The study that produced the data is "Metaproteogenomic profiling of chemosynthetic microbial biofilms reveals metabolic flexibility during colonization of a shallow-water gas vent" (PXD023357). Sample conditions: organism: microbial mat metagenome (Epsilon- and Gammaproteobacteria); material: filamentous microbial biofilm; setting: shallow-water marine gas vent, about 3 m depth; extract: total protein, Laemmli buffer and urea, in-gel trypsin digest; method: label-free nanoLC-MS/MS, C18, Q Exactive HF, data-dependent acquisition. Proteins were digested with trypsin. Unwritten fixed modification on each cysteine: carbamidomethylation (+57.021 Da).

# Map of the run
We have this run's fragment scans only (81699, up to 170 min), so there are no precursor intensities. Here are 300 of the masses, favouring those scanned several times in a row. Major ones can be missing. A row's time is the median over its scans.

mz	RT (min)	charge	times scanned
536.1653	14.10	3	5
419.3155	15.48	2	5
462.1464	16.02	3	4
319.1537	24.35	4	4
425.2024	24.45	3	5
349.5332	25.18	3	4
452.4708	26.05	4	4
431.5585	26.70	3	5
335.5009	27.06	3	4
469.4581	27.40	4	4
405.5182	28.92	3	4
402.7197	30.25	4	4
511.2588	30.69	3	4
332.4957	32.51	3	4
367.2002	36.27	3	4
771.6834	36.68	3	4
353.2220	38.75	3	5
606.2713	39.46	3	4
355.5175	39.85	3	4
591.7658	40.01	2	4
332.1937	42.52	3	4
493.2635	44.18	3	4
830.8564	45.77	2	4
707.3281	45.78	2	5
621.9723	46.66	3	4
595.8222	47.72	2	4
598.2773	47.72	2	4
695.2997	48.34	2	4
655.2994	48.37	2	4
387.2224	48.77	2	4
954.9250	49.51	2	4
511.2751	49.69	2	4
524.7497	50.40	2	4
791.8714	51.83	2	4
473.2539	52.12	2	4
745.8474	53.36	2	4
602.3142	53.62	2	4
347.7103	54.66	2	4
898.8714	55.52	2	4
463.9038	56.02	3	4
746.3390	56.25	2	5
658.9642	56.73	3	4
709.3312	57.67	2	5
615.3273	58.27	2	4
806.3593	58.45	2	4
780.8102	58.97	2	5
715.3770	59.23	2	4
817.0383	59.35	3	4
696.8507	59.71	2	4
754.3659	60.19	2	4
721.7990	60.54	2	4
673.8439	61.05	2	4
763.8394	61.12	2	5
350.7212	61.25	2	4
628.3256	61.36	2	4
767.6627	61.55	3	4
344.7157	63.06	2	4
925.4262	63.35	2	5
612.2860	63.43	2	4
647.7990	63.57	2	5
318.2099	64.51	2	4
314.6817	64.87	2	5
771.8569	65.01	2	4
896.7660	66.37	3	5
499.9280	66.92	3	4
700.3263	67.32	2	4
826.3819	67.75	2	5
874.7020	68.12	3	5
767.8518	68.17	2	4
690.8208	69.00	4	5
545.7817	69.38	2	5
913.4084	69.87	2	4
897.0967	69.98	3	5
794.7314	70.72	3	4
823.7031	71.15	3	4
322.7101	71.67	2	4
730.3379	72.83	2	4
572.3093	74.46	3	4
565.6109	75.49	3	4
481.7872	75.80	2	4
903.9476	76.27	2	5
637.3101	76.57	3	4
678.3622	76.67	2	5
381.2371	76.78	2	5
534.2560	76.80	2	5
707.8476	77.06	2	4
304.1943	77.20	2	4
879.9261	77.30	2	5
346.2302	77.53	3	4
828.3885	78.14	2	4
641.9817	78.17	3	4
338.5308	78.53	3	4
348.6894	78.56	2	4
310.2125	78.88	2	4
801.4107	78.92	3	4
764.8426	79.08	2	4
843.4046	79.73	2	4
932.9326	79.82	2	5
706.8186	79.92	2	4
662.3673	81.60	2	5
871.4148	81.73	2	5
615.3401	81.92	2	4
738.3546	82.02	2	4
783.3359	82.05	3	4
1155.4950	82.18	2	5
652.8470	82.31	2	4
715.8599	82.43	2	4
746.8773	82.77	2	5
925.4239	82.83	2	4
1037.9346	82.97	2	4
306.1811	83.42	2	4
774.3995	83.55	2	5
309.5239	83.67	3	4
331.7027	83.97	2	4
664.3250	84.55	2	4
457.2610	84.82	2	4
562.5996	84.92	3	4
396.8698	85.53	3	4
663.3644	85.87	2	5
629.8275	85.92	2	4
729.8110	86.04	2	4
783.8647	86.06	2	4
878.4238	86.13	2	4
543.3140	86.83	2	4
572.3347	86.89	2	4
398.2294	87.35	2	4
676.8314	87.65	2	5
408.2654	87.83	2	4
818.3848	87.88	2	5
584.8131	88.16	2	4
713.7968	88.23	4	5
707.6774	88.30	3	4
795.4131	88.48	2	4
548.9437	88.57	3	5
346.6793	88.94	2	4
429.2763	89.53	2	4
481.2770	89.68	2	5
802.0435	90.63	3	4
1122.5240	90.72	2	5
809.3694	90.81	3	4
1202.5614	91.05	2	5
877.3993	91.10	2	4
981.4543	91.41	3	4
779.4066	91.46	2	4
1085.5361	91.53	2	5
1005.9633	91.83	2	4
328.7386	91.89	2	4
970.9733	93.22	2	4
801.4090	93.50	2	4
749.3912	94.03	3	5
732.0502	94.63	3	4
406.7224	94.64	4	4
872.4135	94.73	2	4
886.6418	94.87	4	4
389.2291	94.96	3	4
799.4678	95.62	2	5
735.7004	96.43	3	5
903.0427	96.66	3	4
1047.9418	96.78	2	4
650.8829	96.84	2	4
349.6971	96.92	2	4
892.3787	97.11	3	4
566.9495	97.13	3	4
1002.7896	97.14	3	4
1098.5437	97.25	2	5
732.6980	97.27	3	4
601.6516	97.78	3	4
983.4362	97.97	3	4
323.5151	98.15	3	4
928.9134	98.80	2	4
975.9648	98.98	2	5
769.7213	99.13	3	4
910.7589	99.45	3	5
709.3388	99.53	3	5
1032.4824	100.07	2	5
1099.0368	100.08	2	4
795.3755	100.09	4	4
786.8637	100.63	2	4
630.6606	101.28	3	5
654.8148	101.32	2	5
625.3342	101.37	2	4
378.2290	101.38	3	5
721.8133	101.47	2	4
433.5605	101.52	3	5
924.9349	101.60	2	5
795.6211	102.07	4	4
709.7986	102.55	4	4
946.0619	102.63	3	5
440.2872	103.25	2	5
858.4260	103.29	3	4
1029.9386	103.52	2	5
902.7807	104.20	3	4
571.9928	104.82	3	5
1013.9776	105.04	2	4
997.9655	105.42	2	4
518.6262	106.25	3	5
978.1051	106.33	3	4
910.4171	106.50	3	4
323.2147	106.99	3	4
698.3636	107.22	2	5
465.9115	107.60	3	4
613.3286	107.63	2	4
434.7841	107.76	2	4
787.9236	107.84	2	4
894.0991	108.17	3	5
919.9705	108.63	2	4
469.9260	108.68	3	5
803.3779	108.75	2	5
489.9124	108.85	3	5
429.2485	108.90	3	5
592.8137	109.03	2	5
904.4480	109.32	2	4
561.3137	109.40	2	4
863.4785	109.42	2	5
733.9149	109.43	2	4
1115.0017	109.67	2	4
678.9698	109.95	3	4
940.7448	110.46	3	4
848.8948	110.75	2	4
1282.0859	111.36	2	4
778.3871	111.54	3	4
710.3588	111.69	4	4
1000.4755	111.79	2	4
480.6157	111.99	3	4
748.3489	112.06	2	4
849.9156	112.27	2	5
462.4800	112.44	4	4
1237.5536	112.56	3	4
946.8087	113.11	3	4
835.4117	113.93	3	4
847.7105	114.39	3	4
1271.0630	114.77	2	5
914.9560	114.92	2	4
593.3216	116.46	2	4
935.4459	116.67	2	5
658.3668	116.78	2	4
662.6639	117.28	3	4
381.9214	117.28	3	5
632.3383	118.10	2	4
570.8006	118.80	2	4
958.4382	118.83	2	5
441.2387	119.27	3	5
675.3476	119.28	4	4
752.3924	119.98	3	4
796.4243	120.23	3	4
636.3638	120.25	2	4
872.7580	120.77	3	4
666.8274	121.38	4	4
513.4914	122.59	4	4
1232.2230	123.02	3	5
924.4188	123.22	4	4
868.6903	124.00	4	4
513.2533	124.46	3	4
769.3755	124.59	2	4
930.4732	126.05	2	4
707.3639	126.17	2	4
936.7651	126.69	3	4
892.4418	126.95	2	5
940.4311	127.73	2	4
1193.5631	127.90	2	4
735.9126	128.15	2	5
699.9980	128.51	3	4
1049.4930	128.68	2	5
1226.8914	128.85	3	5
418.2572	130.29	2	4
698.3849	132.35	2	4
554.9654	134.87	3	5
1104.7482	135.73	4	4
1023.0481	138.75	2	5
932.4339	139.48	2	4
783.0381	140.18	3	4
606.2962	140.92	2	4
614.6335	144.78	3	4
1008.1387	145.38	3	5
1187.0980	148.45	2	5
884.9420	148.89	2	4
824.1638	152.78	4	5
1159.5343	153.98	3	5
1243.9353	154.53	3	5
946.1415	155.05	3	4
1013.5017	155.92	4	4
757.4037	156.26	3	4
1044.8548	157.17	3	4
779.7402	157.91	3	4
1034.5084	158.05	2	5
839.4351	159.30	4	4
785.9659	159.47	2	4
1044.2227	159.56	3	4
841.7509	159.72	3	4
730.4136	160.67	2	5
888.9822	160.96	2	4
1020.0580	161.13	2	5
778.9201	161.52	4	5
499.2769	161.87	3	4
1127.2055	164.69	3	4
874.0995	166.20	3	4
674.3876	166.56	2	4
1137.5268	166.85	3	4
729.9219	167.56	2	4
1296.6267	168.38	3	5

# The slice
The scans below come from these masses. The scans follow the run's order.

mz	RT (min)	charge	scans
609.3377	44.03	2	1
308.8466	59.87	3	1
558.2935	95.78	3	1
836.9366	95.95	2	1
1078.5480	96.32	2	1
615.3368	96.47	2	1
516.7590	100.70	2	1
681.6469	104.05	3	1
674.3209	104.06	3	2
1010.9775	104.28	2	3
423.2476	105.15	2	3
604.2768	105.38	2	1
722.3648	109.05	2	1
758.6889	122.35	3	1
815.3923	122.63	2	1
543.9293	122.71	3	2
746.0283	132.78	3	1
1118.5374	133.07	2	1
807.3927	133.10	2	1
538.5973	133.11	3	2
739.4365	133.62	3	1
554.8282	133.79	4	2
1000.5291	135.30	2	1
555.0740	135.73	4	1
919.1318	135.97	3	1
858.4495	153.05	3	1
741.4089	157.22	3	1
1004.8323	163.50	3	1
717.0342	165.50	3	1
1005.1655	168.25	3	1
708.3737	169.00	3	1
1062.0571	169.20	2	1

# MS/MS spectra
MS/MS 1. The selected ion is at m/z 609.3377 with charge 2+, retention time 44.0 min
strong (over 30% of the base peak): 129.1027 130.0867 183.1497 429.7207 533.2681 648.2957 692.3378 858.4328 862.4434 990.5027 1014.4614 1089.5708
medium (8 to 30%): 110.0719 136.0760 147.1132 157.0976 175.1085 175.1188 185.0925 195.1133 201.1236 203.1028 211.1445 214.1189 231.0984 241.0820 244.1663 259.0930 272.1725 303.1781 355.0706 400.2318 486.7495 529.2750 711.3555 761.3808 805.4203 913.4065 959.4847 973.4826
Candidate: KVQGIYEQPR
Match confidence: very strong
Ion assignments: 175.12: y(1) | 272.17: y(2) | 400.23: y(3) | 529.28: y(4) | 692.34: y(5) | 805.42: y(6) | 862.44: y(7) | 990.50: y(8) | 1089.57: y(9) | 973.48: y(8)-NH3 | 486.75: y(8)-H2O++ | 211.14: b(2)-NH3 | 136.08: imm(Y)

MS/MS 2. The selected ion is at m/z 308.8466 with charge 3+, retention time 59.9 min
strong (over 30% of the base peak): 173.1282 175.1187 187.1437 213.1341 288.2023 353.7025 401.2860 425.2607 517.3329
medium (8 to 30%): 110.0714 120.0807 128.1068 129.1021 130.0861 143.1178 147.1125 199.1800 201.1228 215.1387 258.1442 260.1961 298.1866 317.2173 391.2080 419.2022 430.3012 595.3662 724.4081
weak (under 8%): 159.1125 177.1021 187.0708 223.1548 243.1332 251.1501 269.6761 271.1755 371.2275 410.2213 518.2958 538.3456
Candidate: SIEGLHIR
Match confidence: weak
Could also be: SIEGLHLR - weak
Mass alone cannot separate the I and L versions.
Ion assignments (first sequence): 175.12: y(1) | 288.20: y(2) | 425.26: y(3) | 213.13: y(3)++ | 538.35: y(4) | 269.68: y(4)++ | 595.37: y(5) | 298.19: y(5)++ | 724.41: y(6) | 201.12: b(2) | 271.18: y(2)-NH3 | 353.70: y(6)-H2O++ | 173.13: a(2) | 187.07: int EG | 215.14: int IE-CO | 223.15: int LH-CO | 243.13: int IE | 251.15: int LH | 110.07: imm(H)

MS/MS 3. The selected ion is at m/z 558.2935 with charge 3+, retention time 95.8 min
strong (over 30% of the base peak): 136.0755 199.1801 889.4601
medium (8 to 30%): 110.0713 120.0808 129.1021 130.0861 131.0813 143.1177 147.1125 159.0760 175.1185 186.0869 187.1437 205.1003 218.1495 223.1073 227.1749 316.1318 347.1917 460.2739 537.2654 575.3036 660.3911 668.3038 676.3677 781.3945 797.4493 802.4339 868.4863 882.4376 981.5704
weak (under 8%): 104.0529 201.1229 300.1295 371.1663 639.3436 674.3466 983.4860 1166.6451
Candidate: ASYGQNALAHTLEVAK
Match confidence: very strong
Ion assignments: 147.11: y(1) | 218.15: y(2) | 660.39: y(6) | 797.45: y(7) | 868.49: y(8) | 981.57: y(9) | 1166.65: y(11) | 676.37: y(13)++ | 159.08: b(2) | 129.10: y(1)-H2O | 130.09: y(1)-NH3 | 201.12: y(2)-NH3 | 639.34: y(12)-NH3++ | 131.08: a(2) | 186.09: int GQ | 300.13: int GQN | 371.17: int GQNA | 110.07: imm(H) | 136.08: imm(Y)

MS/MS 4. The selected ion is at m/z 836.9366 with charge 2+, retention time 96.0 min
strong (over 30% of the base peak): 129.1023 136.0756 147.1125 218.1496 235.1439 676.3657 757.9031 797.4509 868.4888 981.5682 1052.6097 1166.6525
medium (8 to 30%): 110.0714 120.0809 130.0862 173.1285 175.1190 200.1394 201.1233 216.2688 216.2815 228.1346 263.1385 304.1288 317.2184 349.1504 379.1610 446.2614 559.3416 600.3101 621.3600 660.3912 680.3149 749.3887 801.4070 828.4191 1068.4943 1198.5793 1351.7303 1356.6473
Same neutral mass as scan 3, at another charge and at about the same time. Shared peaks include scan 3's y(1), y(2), y(6), y(7), y(8), y(9), y(11) and y(13)++.
Candidate: ASYGQNALAHTLEVAK
Match confidence: very strong
Ion assignments: 147.11: y(1) | 218.15: y(2) | 317.22: y(3) | 446.26: y(4) | 559.34: y(5) | 660.39: y(6) | 797.45: y(7) | 868.49: y(8) | 981.57: y(9) | 1052.61: y(10) | 1166.65: y(11) | 1351.73: y(13) | 676.37: y(13)++ | 757.90: y(14)++ | 379.16: b(4) | 1356.65: b(13) | 129.10: y(1)-H2O | 130.09: y(1)-NH3 | 200.14: y(2)-H2O | 201.12: y(2)-NH3 | 749.39: y(14)-NH3++ | 304.13: b(3)-H2O | 828.42: precursor-NH3++ | 349.15: int YGQ | 110.07: imm(H) | 136.08: imm(Y)

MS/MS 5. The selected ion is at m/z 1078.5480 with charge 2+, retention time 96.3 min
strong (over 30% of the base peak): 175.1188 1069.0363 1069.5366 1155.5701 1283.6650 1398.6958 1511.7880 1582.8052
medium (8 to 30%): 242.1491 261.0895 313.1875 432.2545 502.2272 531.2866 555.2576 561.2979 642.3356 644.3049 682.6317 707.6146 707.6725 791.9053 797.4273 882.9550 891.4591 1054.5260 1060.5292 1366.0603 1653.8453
Candidate: EMLQAAIDKTQEHVEGTVR picked at isotope +1
Match confidence: very strong
Ion assignments: 175.12: y(1) | 432.25: y(4) | 561.30: y(5) | 797.43: y(7) | 1054.53: y(9) | 1155.57: y(10) | 1283.67: y(11) | 642.34: y(11)++ | 1398.70: y(12) | 1511.79: y(13) | 1582.81: y(14) | 791.91: y(14)++ | 1653.85: y(15) | 891.46: y(16)++ | 261.09: b(2) | 502.23: b(4) | 644.30: b(6) | 882.96: y(16)-NH3++ | 555.26: b(5)-H2O | 1069.04: precursor-H2O++ | 1069.54: precursor-NH3++ | 242.15: int LQ | 313.19: int LQA

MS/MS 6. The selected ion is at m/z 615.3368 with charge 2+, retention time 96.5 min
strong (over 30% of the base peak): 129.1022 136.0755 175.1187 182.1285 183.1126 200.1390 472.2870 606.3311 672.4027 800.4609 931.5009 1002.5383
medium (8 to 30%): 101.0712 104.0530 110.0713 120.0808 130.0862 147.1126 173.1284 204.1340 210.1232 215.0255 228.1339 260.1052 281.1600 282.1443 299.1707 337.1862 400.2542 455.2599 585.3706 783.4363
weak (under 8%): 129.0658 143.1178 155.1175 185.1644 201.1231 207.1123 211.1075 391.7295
Candidate: QVAMQSLPSIR
Match confidence: very strong
Ion assignments: 175.12: y(1) | 472.29: y(4) | 585.37: y(5) | 672.40: y(6) | 800.46: y(7) | 931.50: y(8) | 1002.54: y(9) | 228.13: b(2) | 299.17: b(3) | 455.26: y(4)-NH3 | 783.44: y(7)-NH3 | 391.73: y(7)-H2O++ | 210.12: b(2)-H2O | 211.11: b(2)-NH3 | 281.16: b(3)-H2O | 282.14: b(3)-NH3 | 101.07: a(1) | 200.14: a(2) | 606.33: precursor-H2O++ | 173.13: int SL-CO | 183.11: int SL-H2O | 201.12: int SL | 260.11: int MQ | 104.05: imm(M)

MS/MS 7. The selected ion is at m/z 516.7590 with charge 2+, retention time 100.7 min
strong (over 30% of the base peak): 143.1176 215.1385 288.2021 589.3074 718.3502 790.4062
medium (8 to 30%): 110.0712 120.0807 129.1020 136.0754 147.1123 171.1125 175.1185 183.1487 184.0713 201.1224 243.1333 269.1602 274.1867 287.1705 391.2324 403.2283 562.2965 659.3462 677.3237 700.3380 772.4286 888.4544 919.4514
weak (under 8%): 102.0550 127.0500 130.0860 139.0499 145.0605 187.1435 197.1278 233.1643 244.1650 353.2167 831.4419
Candidate: GSGIEWDLR
Match confidence: very strong
Ion assignments: 175.12: y(1) | 288.20: y(2) | 403.23: y(3) | 589.31: y(4) | 718.35: y(5) | 888.45: y(7) | 145.06: b(2) | 700.34: y(5)-H2O | 127.05: b(2)-H2O | 184.07: b(3)-H2O | 143.12: int GI-CO | 171.11: int GI | 215.14: int IE-CO | 243.13: int IE | 102.06: imm(E)

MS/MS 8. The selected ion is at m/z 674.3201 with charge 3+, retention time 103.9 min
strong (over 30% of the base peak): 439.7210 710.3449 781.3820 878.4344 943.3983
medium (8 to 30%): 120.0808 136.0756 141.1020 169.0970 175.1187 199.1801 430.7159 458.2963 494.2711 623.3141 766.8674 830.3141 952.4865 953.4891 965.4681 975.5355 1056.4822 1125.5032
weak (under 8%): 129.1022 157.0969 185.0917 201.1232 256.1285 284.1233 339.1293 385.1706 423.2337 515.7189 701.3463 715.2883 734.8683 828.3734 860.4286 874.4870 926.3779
Candidate: IPGETNTDDLSPASEAFTR
Match confidence: very strong
Ion assignments: 175.12: y(1) | 423.23: y(3) | 494.27: y(4) | 623.31: y(5) | 710.34: y(6) | 781.38: y(7) | 878.43: y(8) | 439.72: y(8)++ | 965.47: y(9) | 828.37: b(8) | 943.40: b(9) | 1056.48: b(10) | 860.43: y(8)-H2O | 430.72: y(8)-H2O++ | 926.38: b(9)-NH3 | 1125.50: b(11)-H2O | 141.10: int PA-CO | 157.10: int SP-CO | 169.10: int PA | 185.09: int SP | 201.12: int LS | 256.13: int SPA | 284.12: int PGE | 385.17: int PGET | 120.08: imm(F)

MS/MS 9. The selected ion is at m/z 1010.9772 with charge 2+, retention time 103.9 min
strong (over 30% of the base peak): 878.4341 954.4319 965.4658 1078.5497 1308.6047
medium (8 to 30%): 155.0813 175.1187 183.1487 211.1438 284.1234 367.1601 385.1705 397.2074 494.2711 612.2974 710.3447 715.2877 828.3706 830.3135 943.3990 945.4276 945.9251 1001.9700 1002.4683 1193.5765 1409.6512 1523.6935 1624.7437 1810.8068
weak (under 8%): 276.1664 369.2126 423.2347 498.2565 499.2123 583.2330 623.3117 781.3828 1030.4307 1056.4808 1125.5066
The same neutral mass as scan 8, in a different charge state and at about the same time. Shared peaks include scan 8's y(1), y(3), y(4), y(5), y(6), y(7), y(8) and y(9).
Candidate: IPGETNTDDLSPASEAFTR
Match confidence: very strong
Ion assignments: 175.12: y(1) | 276.17: y(2) | 423.23: y(3) | 494.27: y(4) | 623.31: y(5) | 710.34: y(6) | 781.38: y(7) | 878.43: y(8) | 965.47: y(9) | 1078.55: y(10) | 1193.58: y(11) | 1308.60: y(12) | 1409.65: y(13) | 1523.69: y(14) | 1624.74: y(15) | 1810.81: y(17) | 954.43: y(18)++ | 211.14: b(2) | 397.21: b(4) | 498.26: b(5) | 612.30: b(6) | 828.37: b(8) | 943.40: b(9) | 1056.48: b(10) | 945.43: y(18)-H2O++ | 945.93: y(18)-NH3++ | 1125.51: b(11)-H2O | 183.15: a(2) | 369.21: a(4) | 1001.97: precursor-H2O++ | 1002.47: precursor-NH3++ | 155.08: int PG | 284.12: int PGE | 385.17: int PGET | 499.21: int PGETN

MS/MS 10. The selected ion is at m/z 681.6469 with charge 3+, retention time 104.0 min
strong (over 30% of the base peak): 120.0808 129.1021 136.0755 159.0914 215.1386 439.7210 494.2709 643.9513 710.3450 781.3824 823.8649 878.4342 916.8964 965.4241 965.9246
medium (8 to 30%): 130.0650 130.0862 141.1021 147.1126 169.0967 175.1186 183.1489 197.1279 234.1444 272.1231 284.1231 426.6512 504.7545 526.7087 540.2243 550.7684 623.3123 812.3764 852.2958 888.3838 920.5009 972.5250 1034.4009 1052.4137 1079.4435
Compared with scan 9, the neutral mass is about 21.98 Da heavier. Shared peaks include that scan's y(1), y(4), y(5), y(6), y(7) and y(8). Moved by the same mass, divided by the ion's charge: that scan's y(18)++ to 965.42.
Candidate: IPGETNTDDLSPASEAFTR + a sodium ion in place of a proton (+21.982 Da) (site open)
Match confidence: moderate
Could also be: IPGETNTDDSLPASEAFTR with a sodium ion in place of a proton (+21.982 Da) (unlocalised) - very weak
Two adjacent residues could be the other way round.
Ion assignments (first sequence): 175.12: y(1) | 494.27: y(4) | 623.31: y(5) | 710.35: y(6) | 781.38: y(7) | 878.43: y(8) | 439.72: y(8)++ | 823.86: y(15)++ | 888.38: y(16)++ | 916.90: y(17)++ | 965.42: y(18)++ | 643.95: y(18)+++ | 183.15: a(2) | 141.10: int PA-CO | 169.10: int PA | 284.12: int PGE | 120.08: imm(F) | 965.92: y(18)++ M+1

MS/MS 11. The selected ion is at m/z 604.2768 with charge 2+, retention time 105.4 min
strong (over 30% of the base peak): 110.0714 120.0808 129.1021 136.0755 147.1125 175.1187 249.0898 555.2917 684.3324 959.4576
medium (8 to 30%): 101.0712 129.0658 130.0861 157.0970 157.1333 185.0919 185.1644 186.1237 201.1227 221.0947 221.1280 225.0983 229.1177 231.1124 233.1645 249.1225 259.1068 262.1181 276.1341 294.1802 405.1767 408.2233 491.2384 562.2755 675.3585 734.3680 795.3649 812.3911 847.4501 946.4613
Candidate: M[Oxidation]TFQEFNFK
Match confidence: very strong
Ion assignments: 147.11: y(1) | 294.18: y(2) | 408.22: y(3) | 555.29: y(4) | 684.33: y(5) | 812.39: y(6) | 959.46: y(7) | 249.09: b(2) | 129.10: y(1)-H2O | 130.09: y(1)-NH3 | 795.36: y(6)-NH3 | 185.09: b(2)-CH4SO | 221.09: a(2) | 221.13: int TF-CO | 231.11: int TF-H2O | 249.12: int TF | 262.12: int FN | 276.13: int FQ | 405.18: int FQE | 101.07: imm(Q) | 120.08: imm(F)

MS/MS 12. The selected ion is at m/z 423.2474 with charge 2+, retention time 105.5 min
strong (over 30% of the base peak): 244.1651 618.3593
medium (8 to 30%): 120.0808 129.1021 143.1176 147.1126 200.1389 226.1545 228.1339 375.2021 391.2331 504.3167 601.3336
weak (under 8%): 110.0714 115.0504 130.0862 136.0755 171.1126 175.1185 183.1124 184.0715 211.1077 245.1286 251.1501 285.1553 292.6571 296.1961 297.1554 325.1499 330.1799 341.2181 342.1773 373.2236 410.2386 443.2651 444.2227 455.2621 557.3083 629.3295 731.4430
Candidate: GGLNLFPK
Match confidence: very strong
Ion assignments: 147.11: y(1) | 244.17: y(2) | 391.23: y(3) | 504.32: y(4) | 618.36: y(5) | 731.44: y(6) | 115.05: b(2) | 228.13: b(3) | 342.18: b(4) | 455.26: b(5) | 129.10: y(1)-H2O | 130.09: y(1)-NH3 | 226.15: y(2)-H2O | 373.22: y(3)-H2O | 601.33: y(5)-NH3 | 325.15: b(4)-NH3 | 200.14: a(3) | 143.12: int GL-CO | 171.11: int GL | 245.13: int FP | 285.16: int GLN | 341.22: int LNL | 375.20: int NLF | 120.08: imm(F)

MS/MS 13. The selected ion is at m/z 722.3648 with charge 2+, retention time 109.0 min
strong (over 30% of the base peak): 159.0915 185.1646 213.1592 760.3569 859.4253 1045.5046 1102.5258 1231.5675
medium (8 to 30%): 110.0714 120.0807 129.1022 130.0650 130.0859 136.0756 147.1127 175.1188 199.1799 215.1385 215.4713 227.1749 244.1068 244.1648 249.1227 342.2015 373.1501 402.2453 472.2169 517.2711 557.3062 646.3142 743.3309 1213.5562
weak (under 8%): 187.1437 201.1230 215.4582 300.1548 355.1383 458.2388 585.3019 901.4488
Candidate: none found

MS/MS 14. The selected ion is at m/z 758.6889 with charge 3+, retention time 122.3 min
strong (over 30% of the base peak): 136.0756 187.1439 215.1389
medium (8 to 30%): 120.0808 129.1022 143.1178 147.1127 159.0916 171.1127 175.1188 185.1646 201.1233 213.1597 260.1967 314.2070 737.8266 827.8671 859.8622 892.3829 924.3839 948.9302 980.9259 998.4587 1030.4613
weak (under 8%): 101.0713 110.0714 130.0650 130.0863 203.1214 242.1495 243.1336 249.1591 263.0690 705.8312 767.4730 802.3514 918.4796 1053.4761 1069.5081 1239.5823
Candidate: TLVLEDEPETNELM[Oxidation]CTTLK plus a sodium ion in place of a proton (+21.982 Da), site not determined
Match confidence: weak
Ion assignments: 147.11: y(1) | 260.20: y(2) | 737.83: y(12)++ | 802.35: y(13)++ | 859.86: y(14)++ | 924.38: y(15)++ | 980.93: y(16)++ | 1030.46: y(17)++ | 215.14: b(2) | 314.21: b(3) | 129.10: y(1)-H2O | 130.09: y(1)-NH3 | 705.83: y(12)-CH4SO++ | 827.87: y(14)-CH4SO++ | 892.38: y(15)-CH4SO++ | 948.93: y(16)-CH4SO++ | 998.46: y(17)-CH4SO++ | 187.14: a(2) | 185.16: int LV-CO | 213.16: int LV | 243.13: int LE

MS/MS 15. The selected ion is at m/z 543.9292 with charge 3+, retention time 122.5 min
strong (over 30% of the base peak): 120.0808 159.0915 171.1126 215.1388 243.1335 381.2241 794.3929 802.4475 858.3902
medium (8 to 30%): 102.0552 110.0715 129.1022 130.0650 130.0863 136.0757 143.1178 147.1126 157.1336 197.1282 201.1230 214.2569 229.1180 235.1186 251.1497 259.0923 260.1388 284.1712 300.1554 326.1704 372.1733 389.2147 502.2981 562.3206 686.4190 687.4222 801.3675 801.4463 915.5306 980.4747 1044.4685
Candidate: LEELTWGSWM[Oxidation]PHK
Match confidence: very strong
Ion assignments: 147.11: y(1) | 284.17: y(2) | 381.22: y(3) | 801.37: y(6) | 858.39: y(7) | 1044.47: y(8) | 243.13: b(2) | 372.17: b(3) | 129.10: y(1)-H2O | 130.09: y(1)-NH3 | 794.39: y(7)-CH4SO | 980.47: y(8)-CH4SO | 215.14: a(2) | 235.12: int PH | 259.09: int EE | 102.06: imm(E) | 110.07: imm(H) | 159.09: imm(W)

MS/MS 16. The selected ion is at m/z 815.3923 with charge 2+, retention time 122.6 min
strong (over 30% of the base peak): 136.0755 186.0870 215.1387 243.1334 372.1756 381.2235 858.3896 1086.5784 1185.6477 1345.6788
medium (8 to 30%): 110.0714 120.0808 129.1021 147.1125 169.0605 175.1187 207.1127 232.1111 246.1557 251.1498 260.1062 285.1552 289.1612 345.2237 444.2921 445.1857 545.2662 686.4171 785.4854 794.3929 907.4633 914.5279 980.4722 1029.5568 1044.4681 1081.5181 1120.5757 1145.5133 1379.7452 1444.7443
The same neutral mass as scan 15, at another charge and at about the same time. Recurring here: scan 15's b(2), b(3), y(1), y(3), y(7) and y(8).
Candidate: LEELTWGSWM[Oxidation]PHK
Match confidence: very strong
Ion assignments: 147.11: y(1) | 381.22: y(3) | 858.39: y(7) | 1044.47: y(8) | 1145.51: y(9) | 243.13: b(2) | 372.18: b(3) | 129.10: y(1)-H2O | 794.39: y(7)-CH4SO | 980.47: y(8)-CH4SO | 1081.52: y(9)-CH4SO | 215.14: a(2) | 110.07: imm(H)

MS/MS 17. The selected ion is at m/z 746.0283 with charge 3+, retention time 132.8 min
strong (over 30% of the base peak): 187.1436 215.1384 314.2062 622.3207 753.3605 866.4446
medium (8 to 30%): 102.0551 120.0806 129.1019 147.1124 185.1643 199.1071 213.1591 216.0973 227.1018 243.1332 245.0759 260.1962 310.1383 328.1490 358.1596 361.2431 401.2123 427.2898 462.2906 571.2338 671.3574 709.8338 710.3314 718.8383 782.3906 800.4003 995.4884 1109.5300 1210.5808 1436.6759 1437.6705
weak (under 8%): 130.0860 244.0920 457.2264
Candidate: TLVLEDEPETNELMCTTLK
Match confidence: very strong
Ion assignments: 147.11: y(1) | 260.20: y(2) | 361.24: y(3) | 462.29: y(4) | 622.32: y(5) | 753.36: y(6) | 866.44: y(7) | 995.49: y(8) | 1109.53: y(9) | 1210.58: y(10) | 1436.68: y(12) | 718.84: y(12)++ | 215.14: b(2) | 314.21: b(3) | 427.29: b(4) | 671.36: b(6) | 800.40: b(7) | 129.10: y(1)-H2O | 130.09: y(1)-NH3 | 709.83: y(12)-H2O++ | 710.33: y(12)-NH3++ | 782.39: b(7)-H2O | 187.14: a(2) | 185.16: int LV-CO | 199.11: int EP-CO | 213.16: int LV | 216.10: int TN | 227.10: int EP | 243.13: int LE | 244.09: int NE | 245.08: int ED | 310.14: int PET-H2O | 328.15: int PET | 358.16: int LED | 457.23: int VLED | 571.23: int PETNE | 102.06: imm(E) | 1437.67: y(12) M+1

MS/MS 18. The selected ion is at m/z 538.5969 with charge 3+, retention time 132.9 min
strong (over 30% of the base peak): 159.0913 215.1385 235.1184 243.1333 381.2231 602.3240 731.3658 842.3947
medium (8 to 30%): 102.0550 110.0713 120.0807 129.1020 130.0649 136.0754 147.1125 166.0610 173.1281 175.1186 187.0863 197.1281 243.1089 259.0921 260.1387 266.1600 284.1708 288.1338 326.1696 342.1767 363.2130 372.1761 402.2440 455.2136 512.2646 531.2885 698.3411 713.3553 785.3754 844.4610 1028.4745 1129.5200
Compared with scan 15, the neutral mass is about 16.00 Da lighter. Recurring here: that scan's b(2), b(3), y(1), y(2) and y(3). Moved by the same mass: that scan's y(6) to 785.38, y(7) to 842.39, y(8) to 1028.47.
Candidate: LEELTWGSWMPHK
Match confidence: very strong
Ion assignments: 147.11: y(1) | 284.17: y(2) | 381.22: y(3) | 512.26: y(4) | 698.34: y(5) | 785.38: y(6) | 842.39: y(7) | 1028.47: y(8) | 1129.52: y(9) | 243.13: b(2) | 372.18: b(3) | 129.10: y(1)-H2O | 266.16: y(2)-H2O | 363.21: y(3)-H2O | 215.14: a(2) | 235.12: int PH | 259.09: int EE | 260.14: int TW-CO | 288.13: int TW | 102.06: imm(E) | 110.07: imm(H) | 159.09: imm(W)

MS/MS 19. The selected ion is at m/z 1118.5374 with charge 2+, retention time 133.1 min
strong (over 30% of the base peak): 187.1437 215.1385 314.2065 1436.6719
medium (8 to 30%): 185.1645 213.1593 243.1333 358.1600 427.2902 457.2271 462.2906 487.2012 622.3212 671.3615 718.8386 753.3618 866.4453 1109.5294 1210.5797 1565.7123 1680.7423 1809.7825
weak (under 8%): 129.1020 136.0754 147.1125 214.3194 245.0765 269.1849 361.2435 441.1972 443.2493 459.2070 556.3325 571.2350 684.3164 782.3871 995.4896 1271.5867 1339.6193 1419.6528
Same neutral mass as scan 17, in a different charge state and at about the same time. Recurring here: scan 17's y(5), y(6), y(7), y(8), y(9), y(10), y(12) and y(12)++.
Candidate: TLVLEDEPETNELMCTTLK
Match confidence: very strong
Ion assignments: 147.11: y(1) | 361.24: y(3) | 462.29: y(4) | 622.32: y(5) | 753.36: y(6) | 866.45: y(7) | 995.49: y(8) | 1109.53: y(9) | 1210.58: y(10) | 1339.62: y(11) | 1436.67: y(12) | 718.84: y(12)++ | 1565.71: y(13) | 1680.74: y(14) | 1809.78: y(15) | 215.14: b(2) | 314.21: b(3) | 427.29: b(4) | 556.33: b(5) | 671.36: b(6) | 129.10: y(1)-H2O | 1419.65: y(12)-NH3 | 782.39: b(7)-H2O | 187.14: a(2) | 185.16: int LV-CO | 213.16: int LV | 243.13: int LE | 245.08: int ED | 358.16: int LED | 457.23: int VLED | 487.20: int LEDE | 571.24: int PETNE | 684.32: int PETNEL

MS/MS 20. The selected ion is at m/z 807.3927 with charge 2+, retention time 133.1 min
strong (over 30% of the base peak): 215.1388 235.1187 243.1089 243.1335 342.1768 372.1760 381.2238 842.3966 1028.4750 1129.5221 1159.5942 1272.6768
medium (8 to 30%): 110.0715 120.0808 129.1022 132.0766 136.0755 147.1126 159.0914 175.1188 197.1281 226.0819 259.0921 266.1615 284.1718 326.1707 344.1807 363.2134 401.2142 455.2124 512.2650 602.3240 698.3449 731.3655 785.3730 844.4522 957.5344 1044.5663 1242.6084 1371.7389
The same neutral mass as scan 18, in a different charge state and at about the same time. Recurring here: that scan's y(2), y(3), y(4), y(5), y(6), y(7), y(8) and y(9).
Candidate: LEELTWGSWMPHK
Match confidence: very strong
Ion assignments: 147.11: y(1) | 284.17: y(2) | 381.22: y(3) | 512.27: y(4) | 698.34: y(5) | 785.37: y(6) | 842.40: y(7) | 1028.48: y(8) | 1129.52: y(9) | 1242.61: y(10) | 243.13: b(2) | 372.18: b(3) | 129.10: y(1)-H2O | 266.16: y(2)-H2O | 363.21: y(3)-H2O | 215.14: a(2) | 344.18: a(3) | 235.12: int PH | 259.09: int EE | 110.07: imm(H) | 159.09: imm(W)

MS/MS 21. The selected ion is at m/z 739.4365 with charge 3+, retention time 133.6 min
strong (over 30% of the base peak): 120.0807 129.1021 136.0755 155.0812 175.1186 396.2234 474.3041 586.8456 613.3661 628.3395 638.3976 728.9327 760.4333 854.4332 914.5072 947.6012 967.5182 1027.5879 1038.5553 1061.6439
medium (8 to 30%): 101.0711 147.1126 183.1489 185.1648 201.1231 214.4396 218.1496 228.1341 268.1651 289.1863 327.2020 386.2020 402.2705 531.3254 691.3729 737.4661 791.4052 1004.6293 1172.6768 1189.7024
Candidate: KVNSAIFPGLQGGPLVHVIAAK
Match confidence: very strong
Ion assignments: 147.11: y(1) | 218.15: y(2) | 289.19: y(3) | 402.27: y(4) | 638.40: y(6) | 737.47: y(7) | 947.60: y(9) | 474.30: y(9)++ | 1004.63: y(10) | 1061.64: y(11) | 531.33: y(11)++ | 1189.70: y(12) | 728.93: y(15)++ | 613.37: b(6) | 760.43: b(7) | 914.51: b(9) | 1027.59: b(10) | 129.10: y(1)-H2O | 201.12: y(2)-NH3 | 1172.68: y(12)-NH3 | 586.85: y(12)-NH3++ | 155.08: int PG | 268.17: int PGL | 386.20: int NSAI | 396.22: int PGLQ | 101.07: imm(Q) | 120.08: imm(F)

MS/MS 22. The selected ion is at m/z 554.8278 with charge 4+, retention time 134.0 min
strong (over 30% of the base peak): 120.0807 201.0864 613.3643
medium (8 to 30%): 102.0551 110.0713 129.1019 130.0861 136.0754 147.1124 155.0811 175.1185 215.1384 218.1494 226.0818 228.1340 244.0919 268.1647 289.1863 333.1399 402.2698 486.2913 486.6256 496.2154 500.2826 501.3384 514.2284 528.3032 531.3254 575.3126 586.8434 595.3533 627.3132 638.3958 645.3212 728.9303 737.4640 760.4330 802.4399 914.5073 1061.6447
The same neutral mass as scan 21, at another charge and at about the same time. Recurring here: scan 21's y(2), y(3), y(4), y(6), y(7), y(11), y(11)++ and y(15)++.
Candidate: KVNSAIFPGLQGGPLVHVIAAK
Match confidence: very strong
Ion assignments: 147.11: y(1) | 218.15: y(2) | 289.19: y(3) | 402.27: y(4) | 501.34: y(5) | 638.40: y(6) | 737.46: y(7) | 1061.64: y(11) | 531.33: y(11)++ | 595.35: y(12)++ | 728.93: y(15)++ | 486.29: y(15)+++ | 500.28: b(5) | 613.36: b(6) | 760.43: b(7) | 914.51: b(9) | 129.10: y(1)-H2O | 130.09: y(1)-NH3 | 586.84: y(12)-NH3++ | 155.08: int PG | 268.16: int PGL | 110.07: imm(H) | 120.08: imm(F) | 486.63: y(15)+++ M+1

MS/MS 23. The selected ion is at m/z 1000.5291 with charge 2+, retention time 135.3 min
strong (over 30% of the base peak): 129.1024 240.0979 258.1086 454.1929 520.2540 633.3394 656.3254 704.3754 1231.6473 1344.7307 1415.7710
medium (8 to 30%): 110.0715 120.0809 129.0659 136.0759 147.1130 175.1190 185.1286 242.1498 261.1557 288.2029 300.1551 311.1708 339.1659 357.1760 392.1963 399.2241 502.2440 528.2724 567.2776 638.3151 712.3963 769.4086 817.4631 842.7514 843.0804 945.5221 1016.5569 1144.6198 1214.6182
Candidate: EQVN[Deamidated]LAISQAQLALQMNK
Match confidence: very strong
Ion assignments: 147.11: y(1) | 261.16: y(2) | 392.20: y(3) | 520.25: y(4) | 633.34: y(5) | 704.38: y(6) | 817.46: y(7) | 945.52: y(8) | 1016.56: y(9) | 1144.62: y(10) | 1231.65: y(11) | 1344.73: y(12) | 1415.77: y(13) | 258.11: b(2) | 357.18: b(3) | 656.33: b(6) | 769.41: b(7) | 129.10: y(1)-H2O | 502.24: y(4)-H2O | 1214.62: y(11)-NH3 | 240.10: b(2)-H2O | 339.17: b(3)-H2O | 454.19: b(4)-H2O | 567.28: b(5)-H2O | 638.32: b(6)-H2O | 185.13: int LA | 242.15: int QL | 300.16: int N[Deamidated]LA | 399.22: int VN[Deamidated]LA

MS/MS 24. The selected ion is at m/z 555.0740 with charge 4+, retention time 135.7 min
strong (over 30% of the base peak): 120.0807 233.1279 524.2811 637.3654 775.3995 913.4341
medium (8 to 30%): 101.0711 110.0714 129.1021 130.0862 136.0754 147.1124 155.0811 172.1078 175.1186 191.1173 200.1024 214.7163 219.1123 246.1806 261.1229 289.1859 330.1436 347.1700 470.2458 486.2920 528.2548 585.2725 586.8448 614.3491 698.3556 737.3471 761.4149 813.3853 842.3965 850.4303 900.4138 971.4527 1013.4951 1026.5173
Candidate: KVN[Deamidated]SAIFPGLQGGPLVHVIAAK
Match confidence: weak
Ion assignments: 147.11: y(1) | 289.19: y(3) | 486.29: y(15)+++ | 614.35: b(6) | 761.41: b(7) | 129.10: y(1)-H2O | 130.09: y(1)-NH3 | 586.84: y(12)-NH3++ | 101.07: imm(Q) | 110.07: imm(H) | 120.08: imm(F)

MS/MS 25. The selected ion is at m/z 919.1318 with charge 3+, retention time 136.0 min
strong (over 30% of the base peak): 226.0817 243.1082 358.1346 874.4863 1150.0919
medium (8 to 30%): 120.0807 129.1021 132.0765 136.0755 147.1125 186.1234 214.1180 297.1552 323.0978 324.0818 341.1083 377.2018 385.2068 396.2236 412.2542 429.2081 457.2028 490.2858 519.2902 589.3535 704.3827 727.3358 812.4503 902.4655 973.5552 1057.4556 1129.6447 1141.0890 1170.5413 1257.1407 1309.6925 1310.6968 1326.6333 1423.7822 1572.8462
Candidate: NQDVPTYVEHGSADIGVVGLDVITEK
Match confidence: strong
Ion assignments: 147.11: y(1) | 377.20: y(3) | 490.29: y(4) | 589.35: y(5) | 704.38: y(6) | 874.49: y(8) | 973.56: y(9) | 1129.64: y(11) | 1572.85: y(16) | 1150.09: y(22)++ | 1257.14: y(24)++ | 243.11: b(2) | 358.13: b(3) | 457.20: b(4) | 129.10: y(1)-H2O | 1141.09: y(22)-H2O++ | 226.08: b(2)-NH3 | 341.11: b(3)-NH3 | 429.21: a(4) | 385.21: int DIGV | 727.34: int PTYVEH | 136.08: imm(Y)

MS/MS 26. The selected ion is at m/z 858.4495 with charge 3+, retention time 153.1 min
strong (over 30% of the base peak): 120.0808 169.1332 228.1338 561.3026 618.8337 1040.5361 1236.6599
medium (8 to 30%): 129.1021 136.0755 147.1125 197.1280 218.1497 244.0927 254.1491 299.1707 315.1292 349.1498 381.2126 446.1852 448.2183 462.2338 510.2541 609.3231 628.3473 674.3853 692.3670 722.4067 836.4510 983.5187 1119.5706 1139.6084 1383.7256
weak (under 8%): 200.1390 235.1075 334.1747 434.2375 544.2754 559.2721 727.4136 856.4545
Candidate: TVTRMVEQLVEPVPADTVRDPAK with a sodium ion in place of a proton (+21.982 Da); the site is not settled
Match confidence: weak
Could also be: DAGLGVYSLALLNNVSYNVVEFSK picked at isotope +1 - very weak
Another sequence also explains some of the peaks.
Ion assignments (first sequence): 147.11: y(1) | 218.15: y(2) | 462.23: y(8)++ | 1383.73: b(12) | 692.37: b(12)++ | 983.52: b(18)++ | 129.10: y(1)-H2O | 200.14: y(2)-H2O

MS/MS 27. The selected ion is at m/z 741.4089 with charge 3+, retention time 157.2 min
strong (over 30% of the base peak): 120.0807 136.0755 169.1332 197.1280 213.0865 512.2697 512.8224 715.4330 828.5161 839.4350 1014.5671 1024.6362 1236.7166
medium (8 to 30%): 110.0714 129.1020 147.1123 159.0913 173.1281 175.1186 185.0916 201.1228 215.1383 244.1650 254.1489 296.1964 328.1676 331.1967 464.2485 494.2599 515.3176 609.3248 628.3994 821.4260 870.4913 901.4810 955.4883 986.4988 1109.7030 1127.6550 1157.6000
Candidate: PATLEPMVFPDPVISIAVTPK
Match confidence: very strong
Ion assignments: 147.11: y(1) | 244.17: y(2) | 515.32: y(5) | 628.40: y(6) | 715.43: y(7) | 828.52: y(8) | 1024.64: y(10) | 512.82: y(10)++ | 1236.72: y(12) | 512.27: b(5) | 609.32: b(6) | 839.44: b(8) | 986.50: b(9) | 129.10: y(1)-H2O | 494.26: b(5)-H2O | 821.43: b(8)-H2O | 169.13: int PV-CO | 173.13: int IS-CO | 185.09: int PD-CO | 197.13: int PV | 201.12: int IS | 213.09: int PD | 215.14: int TL | 328.17: int PMV | 120.08: imm(F)

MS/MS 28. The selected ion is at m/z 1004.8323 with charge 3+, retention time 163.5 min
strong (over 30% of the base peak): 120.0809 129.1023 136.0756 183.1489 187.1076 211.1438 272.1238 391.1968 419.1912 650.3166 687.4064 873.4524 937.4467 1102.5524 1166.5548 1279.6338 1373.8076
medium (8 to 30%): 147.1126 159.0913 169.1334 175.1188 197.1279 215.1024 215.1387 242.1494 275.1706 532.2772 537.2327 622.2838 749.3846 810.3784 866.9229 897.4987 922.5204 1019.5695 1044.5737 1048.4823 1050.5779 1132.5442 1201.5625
Candidate: DVGFIDDLKEPFENLLTQGMVLM[Oxidation]DGAK picked at isotope +1
Match confidence: very strong
Ion assignments: 147.11: y(1) | 275.17: y(3) | 537.23: y(5) | 650.32: y(6) | 749.38: y(7) | 937.45: y(9) | 1166.55: y(11) | 1279.63: y(12) | 215.10: b(2) | 272.12: b(3) | 419.19: b(4) | 532.28: b(5) | 1132.54: b(10) | 810.38: b(14)++ | 866.92: b(15)++ | 129.10: y(1)-H2O | 873.45: y(9)-CH4SO | 1048.48: y(10)-NH3 | 1102.55: y(11)-CH4SO | 187.11: a(2) | 391.20: a(4) | 197.13: int LT-H2O | 215.14: int LT | 120.08: imm(F)

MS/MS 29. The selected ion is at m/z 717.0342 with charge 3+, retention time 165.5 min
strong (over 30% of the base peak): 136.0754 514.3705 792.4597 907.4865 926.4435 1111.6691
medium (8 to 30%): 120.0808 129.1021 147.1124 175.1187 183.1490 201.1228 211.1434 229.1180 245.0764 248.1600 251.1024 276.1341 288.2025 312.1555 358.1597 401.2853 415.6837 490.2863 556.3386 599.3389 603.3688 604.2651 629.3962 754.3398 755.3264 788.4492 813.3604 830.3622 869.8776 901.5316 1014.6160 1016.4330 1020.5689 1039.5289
Candidate: FGAYYGLEDIIDYDLILR
Match confidence: weak
Could also be: FGAYYGLEDLIDYDLILR - weak
Mass alone cannot separate the I and L versions.
Ion assignments (first sequence): 175.12: y(1) | 288.20: y(2) | 401.29: y(3) | 514.37: y(4) | 629.40: y(5) | 792.46: y(6) | 907.49: y(7) | 1020.57: y(8) | 276.13: b(3) | 1016.43: b(9) | 201.12: int DI-CO | 229.12: int DI | 245.08: int ED | 358.16: int LED | 120.08: imm(F) | 136.08: imm(Y)

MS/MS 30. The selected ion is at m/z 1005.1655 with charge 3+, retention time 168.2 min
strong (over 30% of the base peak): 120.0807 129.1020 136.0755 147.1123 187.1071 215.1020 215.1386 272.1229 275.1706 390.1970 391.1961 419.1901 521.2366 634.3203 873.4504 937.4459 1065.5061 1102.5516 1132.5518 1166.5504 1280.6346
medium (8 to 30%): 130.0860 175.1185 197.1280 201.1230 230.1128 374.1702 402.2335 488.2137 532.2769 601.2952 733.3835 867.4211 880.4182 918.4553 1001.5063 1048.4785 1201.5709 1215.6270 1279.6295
Candidate: DVGFIDDLKEPFENLLTQGM[Oxidation]VLMDGAK picked at isotope +2
Match confidence: very strong
Ion assignments: 147.11: y(1) | 275.17: y(3) | 390.20: y(4) | 521.24: y(5) | 634.32: y(6) | 733.38: y(7) | 880.42: y(8) | 937.45: y(9) | 1065.51: y(10) | 1166.55: y(11) | 1279.63: y(12) | 215.10: b(2) | 272.12: b(3) | 419.19: b(4) | 532.28: b(5) | 1132.55: b(10) | 129.10: y(1)-H2O | 130.09: y(1)-NH3 | 201.12: y(2)-NH3 | 873.45: y(9)-CH4SO | 1001.51: y(10)-CH4SO | 1048.48: y(10)-NH3 | 1102.55: y(11)-CH4SO | 187.11: a(2) | 391.20: a(4) | 197.13: int LT-H2O | 215.14: int LT | 230.11: int TQ | 374.17: int EPF | 488.21: int PFEN | 601.30: int PFENL | 120.08: imm(F) | 1280.63: y(12) M+1

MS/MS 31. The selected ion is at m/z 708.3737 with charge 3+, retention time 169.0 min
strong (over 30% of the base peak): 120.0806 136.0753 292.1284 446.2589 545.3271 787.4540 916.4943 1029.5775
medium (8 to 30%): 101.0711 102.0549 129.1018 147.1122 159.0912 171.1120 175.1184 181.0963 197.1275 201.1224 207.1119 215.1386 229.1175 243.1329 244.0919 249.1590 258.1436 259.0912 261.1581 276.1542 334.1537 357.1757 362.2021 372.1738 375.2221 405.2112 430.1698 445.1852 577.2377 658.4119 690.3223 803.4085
Candidate: IDQWFLYQLEELVAVEK
Match confidence: very strong
Ion assignments: 147.11: y(1) | 276.15: y(2) | 375.22: y(3) | 446.26: y(4) | 545.33: y(5) | 658.41: y(6) | 787.45: y(7) | 916.49: y(8) | 1029.58: y(9) | 229.12: b(2) | 357.18: b(3) | 690.32: b(5) | 803.41: b(6) | 129.10: y(1)-H2O | 258.14: y(2)-H2O | 201.12: a(2) | 171.11: int VA | 215.14: int LE-CO | 243.13: int LE | 244.09: int DQ | 259.09: int EE | 261.16: int FL | 292.13: int YQ | 334.15: int WF | 372.17: int LEE | 405.21: int LYQ | 430.17: int DQW | 577.24: int DQWF | 101.07: imm(Q) | 102.05: imm(E) | 120.08: imm(F) | 136.08: imm(Y) | 159.09: imm(W)

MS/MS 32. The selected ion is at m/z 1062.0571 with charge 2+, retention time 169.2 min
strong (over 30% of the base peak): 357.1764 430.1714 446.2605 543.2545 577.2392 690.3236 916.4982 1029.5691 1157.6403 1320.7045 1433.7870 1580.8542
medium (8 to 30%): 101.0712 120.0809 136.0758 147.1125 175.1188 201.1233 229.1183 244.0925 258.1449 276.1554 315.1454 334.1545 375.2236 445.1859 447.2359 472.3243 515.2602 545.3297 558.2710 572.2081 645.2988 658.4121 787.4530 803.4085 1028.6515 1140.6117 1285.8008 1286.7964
The same neutral mass as scan 31, in a different charge state and at about the same time. Recurring here: scan 31's y(1), y(2), y(3), y(4), y(5), y(6), y(7) and y(8).
Candidate: IDQWFLYQLEELVAVEK
Match confidence: very strong
Ion assignments: 147.11: y(1) | 276.16: y(2) | 375.22: y(3) | 446.26: y(4) | 545.33: y(5) | 658.41: y(6) | 787.45: y(7) | 916.50: y(8) | 1157.64: y(10) | 1320.70: y(11) | 1433.79: y(12) | 1580.85: y(13) | 229.12: b(2) | 357.18: b(3) | 543.25: b(4) | 690.32: b(5) | 803.41: b(6) | 258.14: y(2)-H2O | 1140.61: y(10)-NH3 | 201.12: a(2) | 515.26: a(4) | 244.09: int DQ | 315.15: int QW | 334.15: int WF | 430.17: int DQW | 447.24: int WFL | 577.24: int DQWF | 101.07: imm(Q) | 120.08: imm(F) | 136.08: imm(Y)

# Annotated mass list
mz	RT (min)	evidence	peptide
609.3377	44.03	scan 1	KVQGIYEQPR
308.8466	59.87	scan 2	SIEGLHIR (I or L uncertain)
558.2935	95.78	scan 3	ASYGQNALAHTLEVAK
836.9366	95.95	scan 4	ASYGQNALAHTLEVAK
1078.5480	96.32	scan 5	EMLQAAIDKTQEHVEGTVR picked at isotope +1
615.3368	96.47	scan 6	QVAMQSLPSIR
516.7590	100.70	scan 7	GSGIEWDLR
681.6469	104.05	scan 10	IPGETNTDDLSPASEAFTR plus a sodium ion in place of a proton (+21.982 Da), site not determined (uncertain)
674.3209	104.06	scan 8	IPGETNTDDLSPASEAFTR
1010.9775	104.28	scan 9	IPGETNTDDLSPASEAFTR
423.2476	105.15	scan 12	GGLNLFPK
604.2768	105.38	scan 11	M[Oxidation]TFQEFNFK
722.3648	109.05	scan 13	unknown
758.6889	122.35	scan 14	TLVLEDEPETNELM[Oxidation]CTTLK plus a sodium ion in place of a proton (+21.982 Da), site not determined (only a guess)
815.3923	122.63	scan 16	LEELTWGSWM[Oxidation]PHK
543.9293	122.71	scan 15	LEELTWGSWM[Oxidation]PHK
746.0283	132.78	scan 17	TLVLEDEPETNELMCTTLK
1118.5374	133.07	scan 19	TLVLEDEPETNELMCTTLK
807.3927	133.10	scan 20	LEELTWGSWMPHK
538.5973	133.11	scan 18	LEELTWGSWMPHK
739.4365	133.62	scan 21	KVNSAIFPGLQGGPLVHVIAAK
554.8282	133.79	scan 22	KVNSAIFPGLQGGPLVHVIAAK
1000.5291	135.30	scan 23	EQVN[Deamidated]LAISQAQLALQMNK
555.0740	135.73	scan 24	KVN[Deamidated]SAIFPGLQGGPLVHVIAAK (only a guess)
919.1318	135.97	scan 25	NQDVPTYVEHGSADIGVVGLDVITEK
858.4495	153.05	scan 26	TVTRMVEQLVEPVPADTVRDPAK and a sodium ion in place of a proton (+21.982 Da), position not fixed by the fragments (only a guess)
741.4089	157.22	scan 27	PATLEPMVFPDPVISIAVTPK
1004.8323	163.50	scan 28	DVGFIDDLKEPFENLLTQGMVLM[Oxidation]DGAK picked at isotope +1
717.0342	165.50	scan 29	FGAYYGLEDIIDYDLILR (I or L uncertain)
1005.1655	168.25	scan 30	DVGFIDDLKEPFENLLTQGM[Oxidation]VLMDGAK picked at isotope +2
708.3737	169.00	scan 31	IDQWFLYQLEELVAVEK
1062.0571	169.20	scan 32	IDQWFLYQLEELVAVEK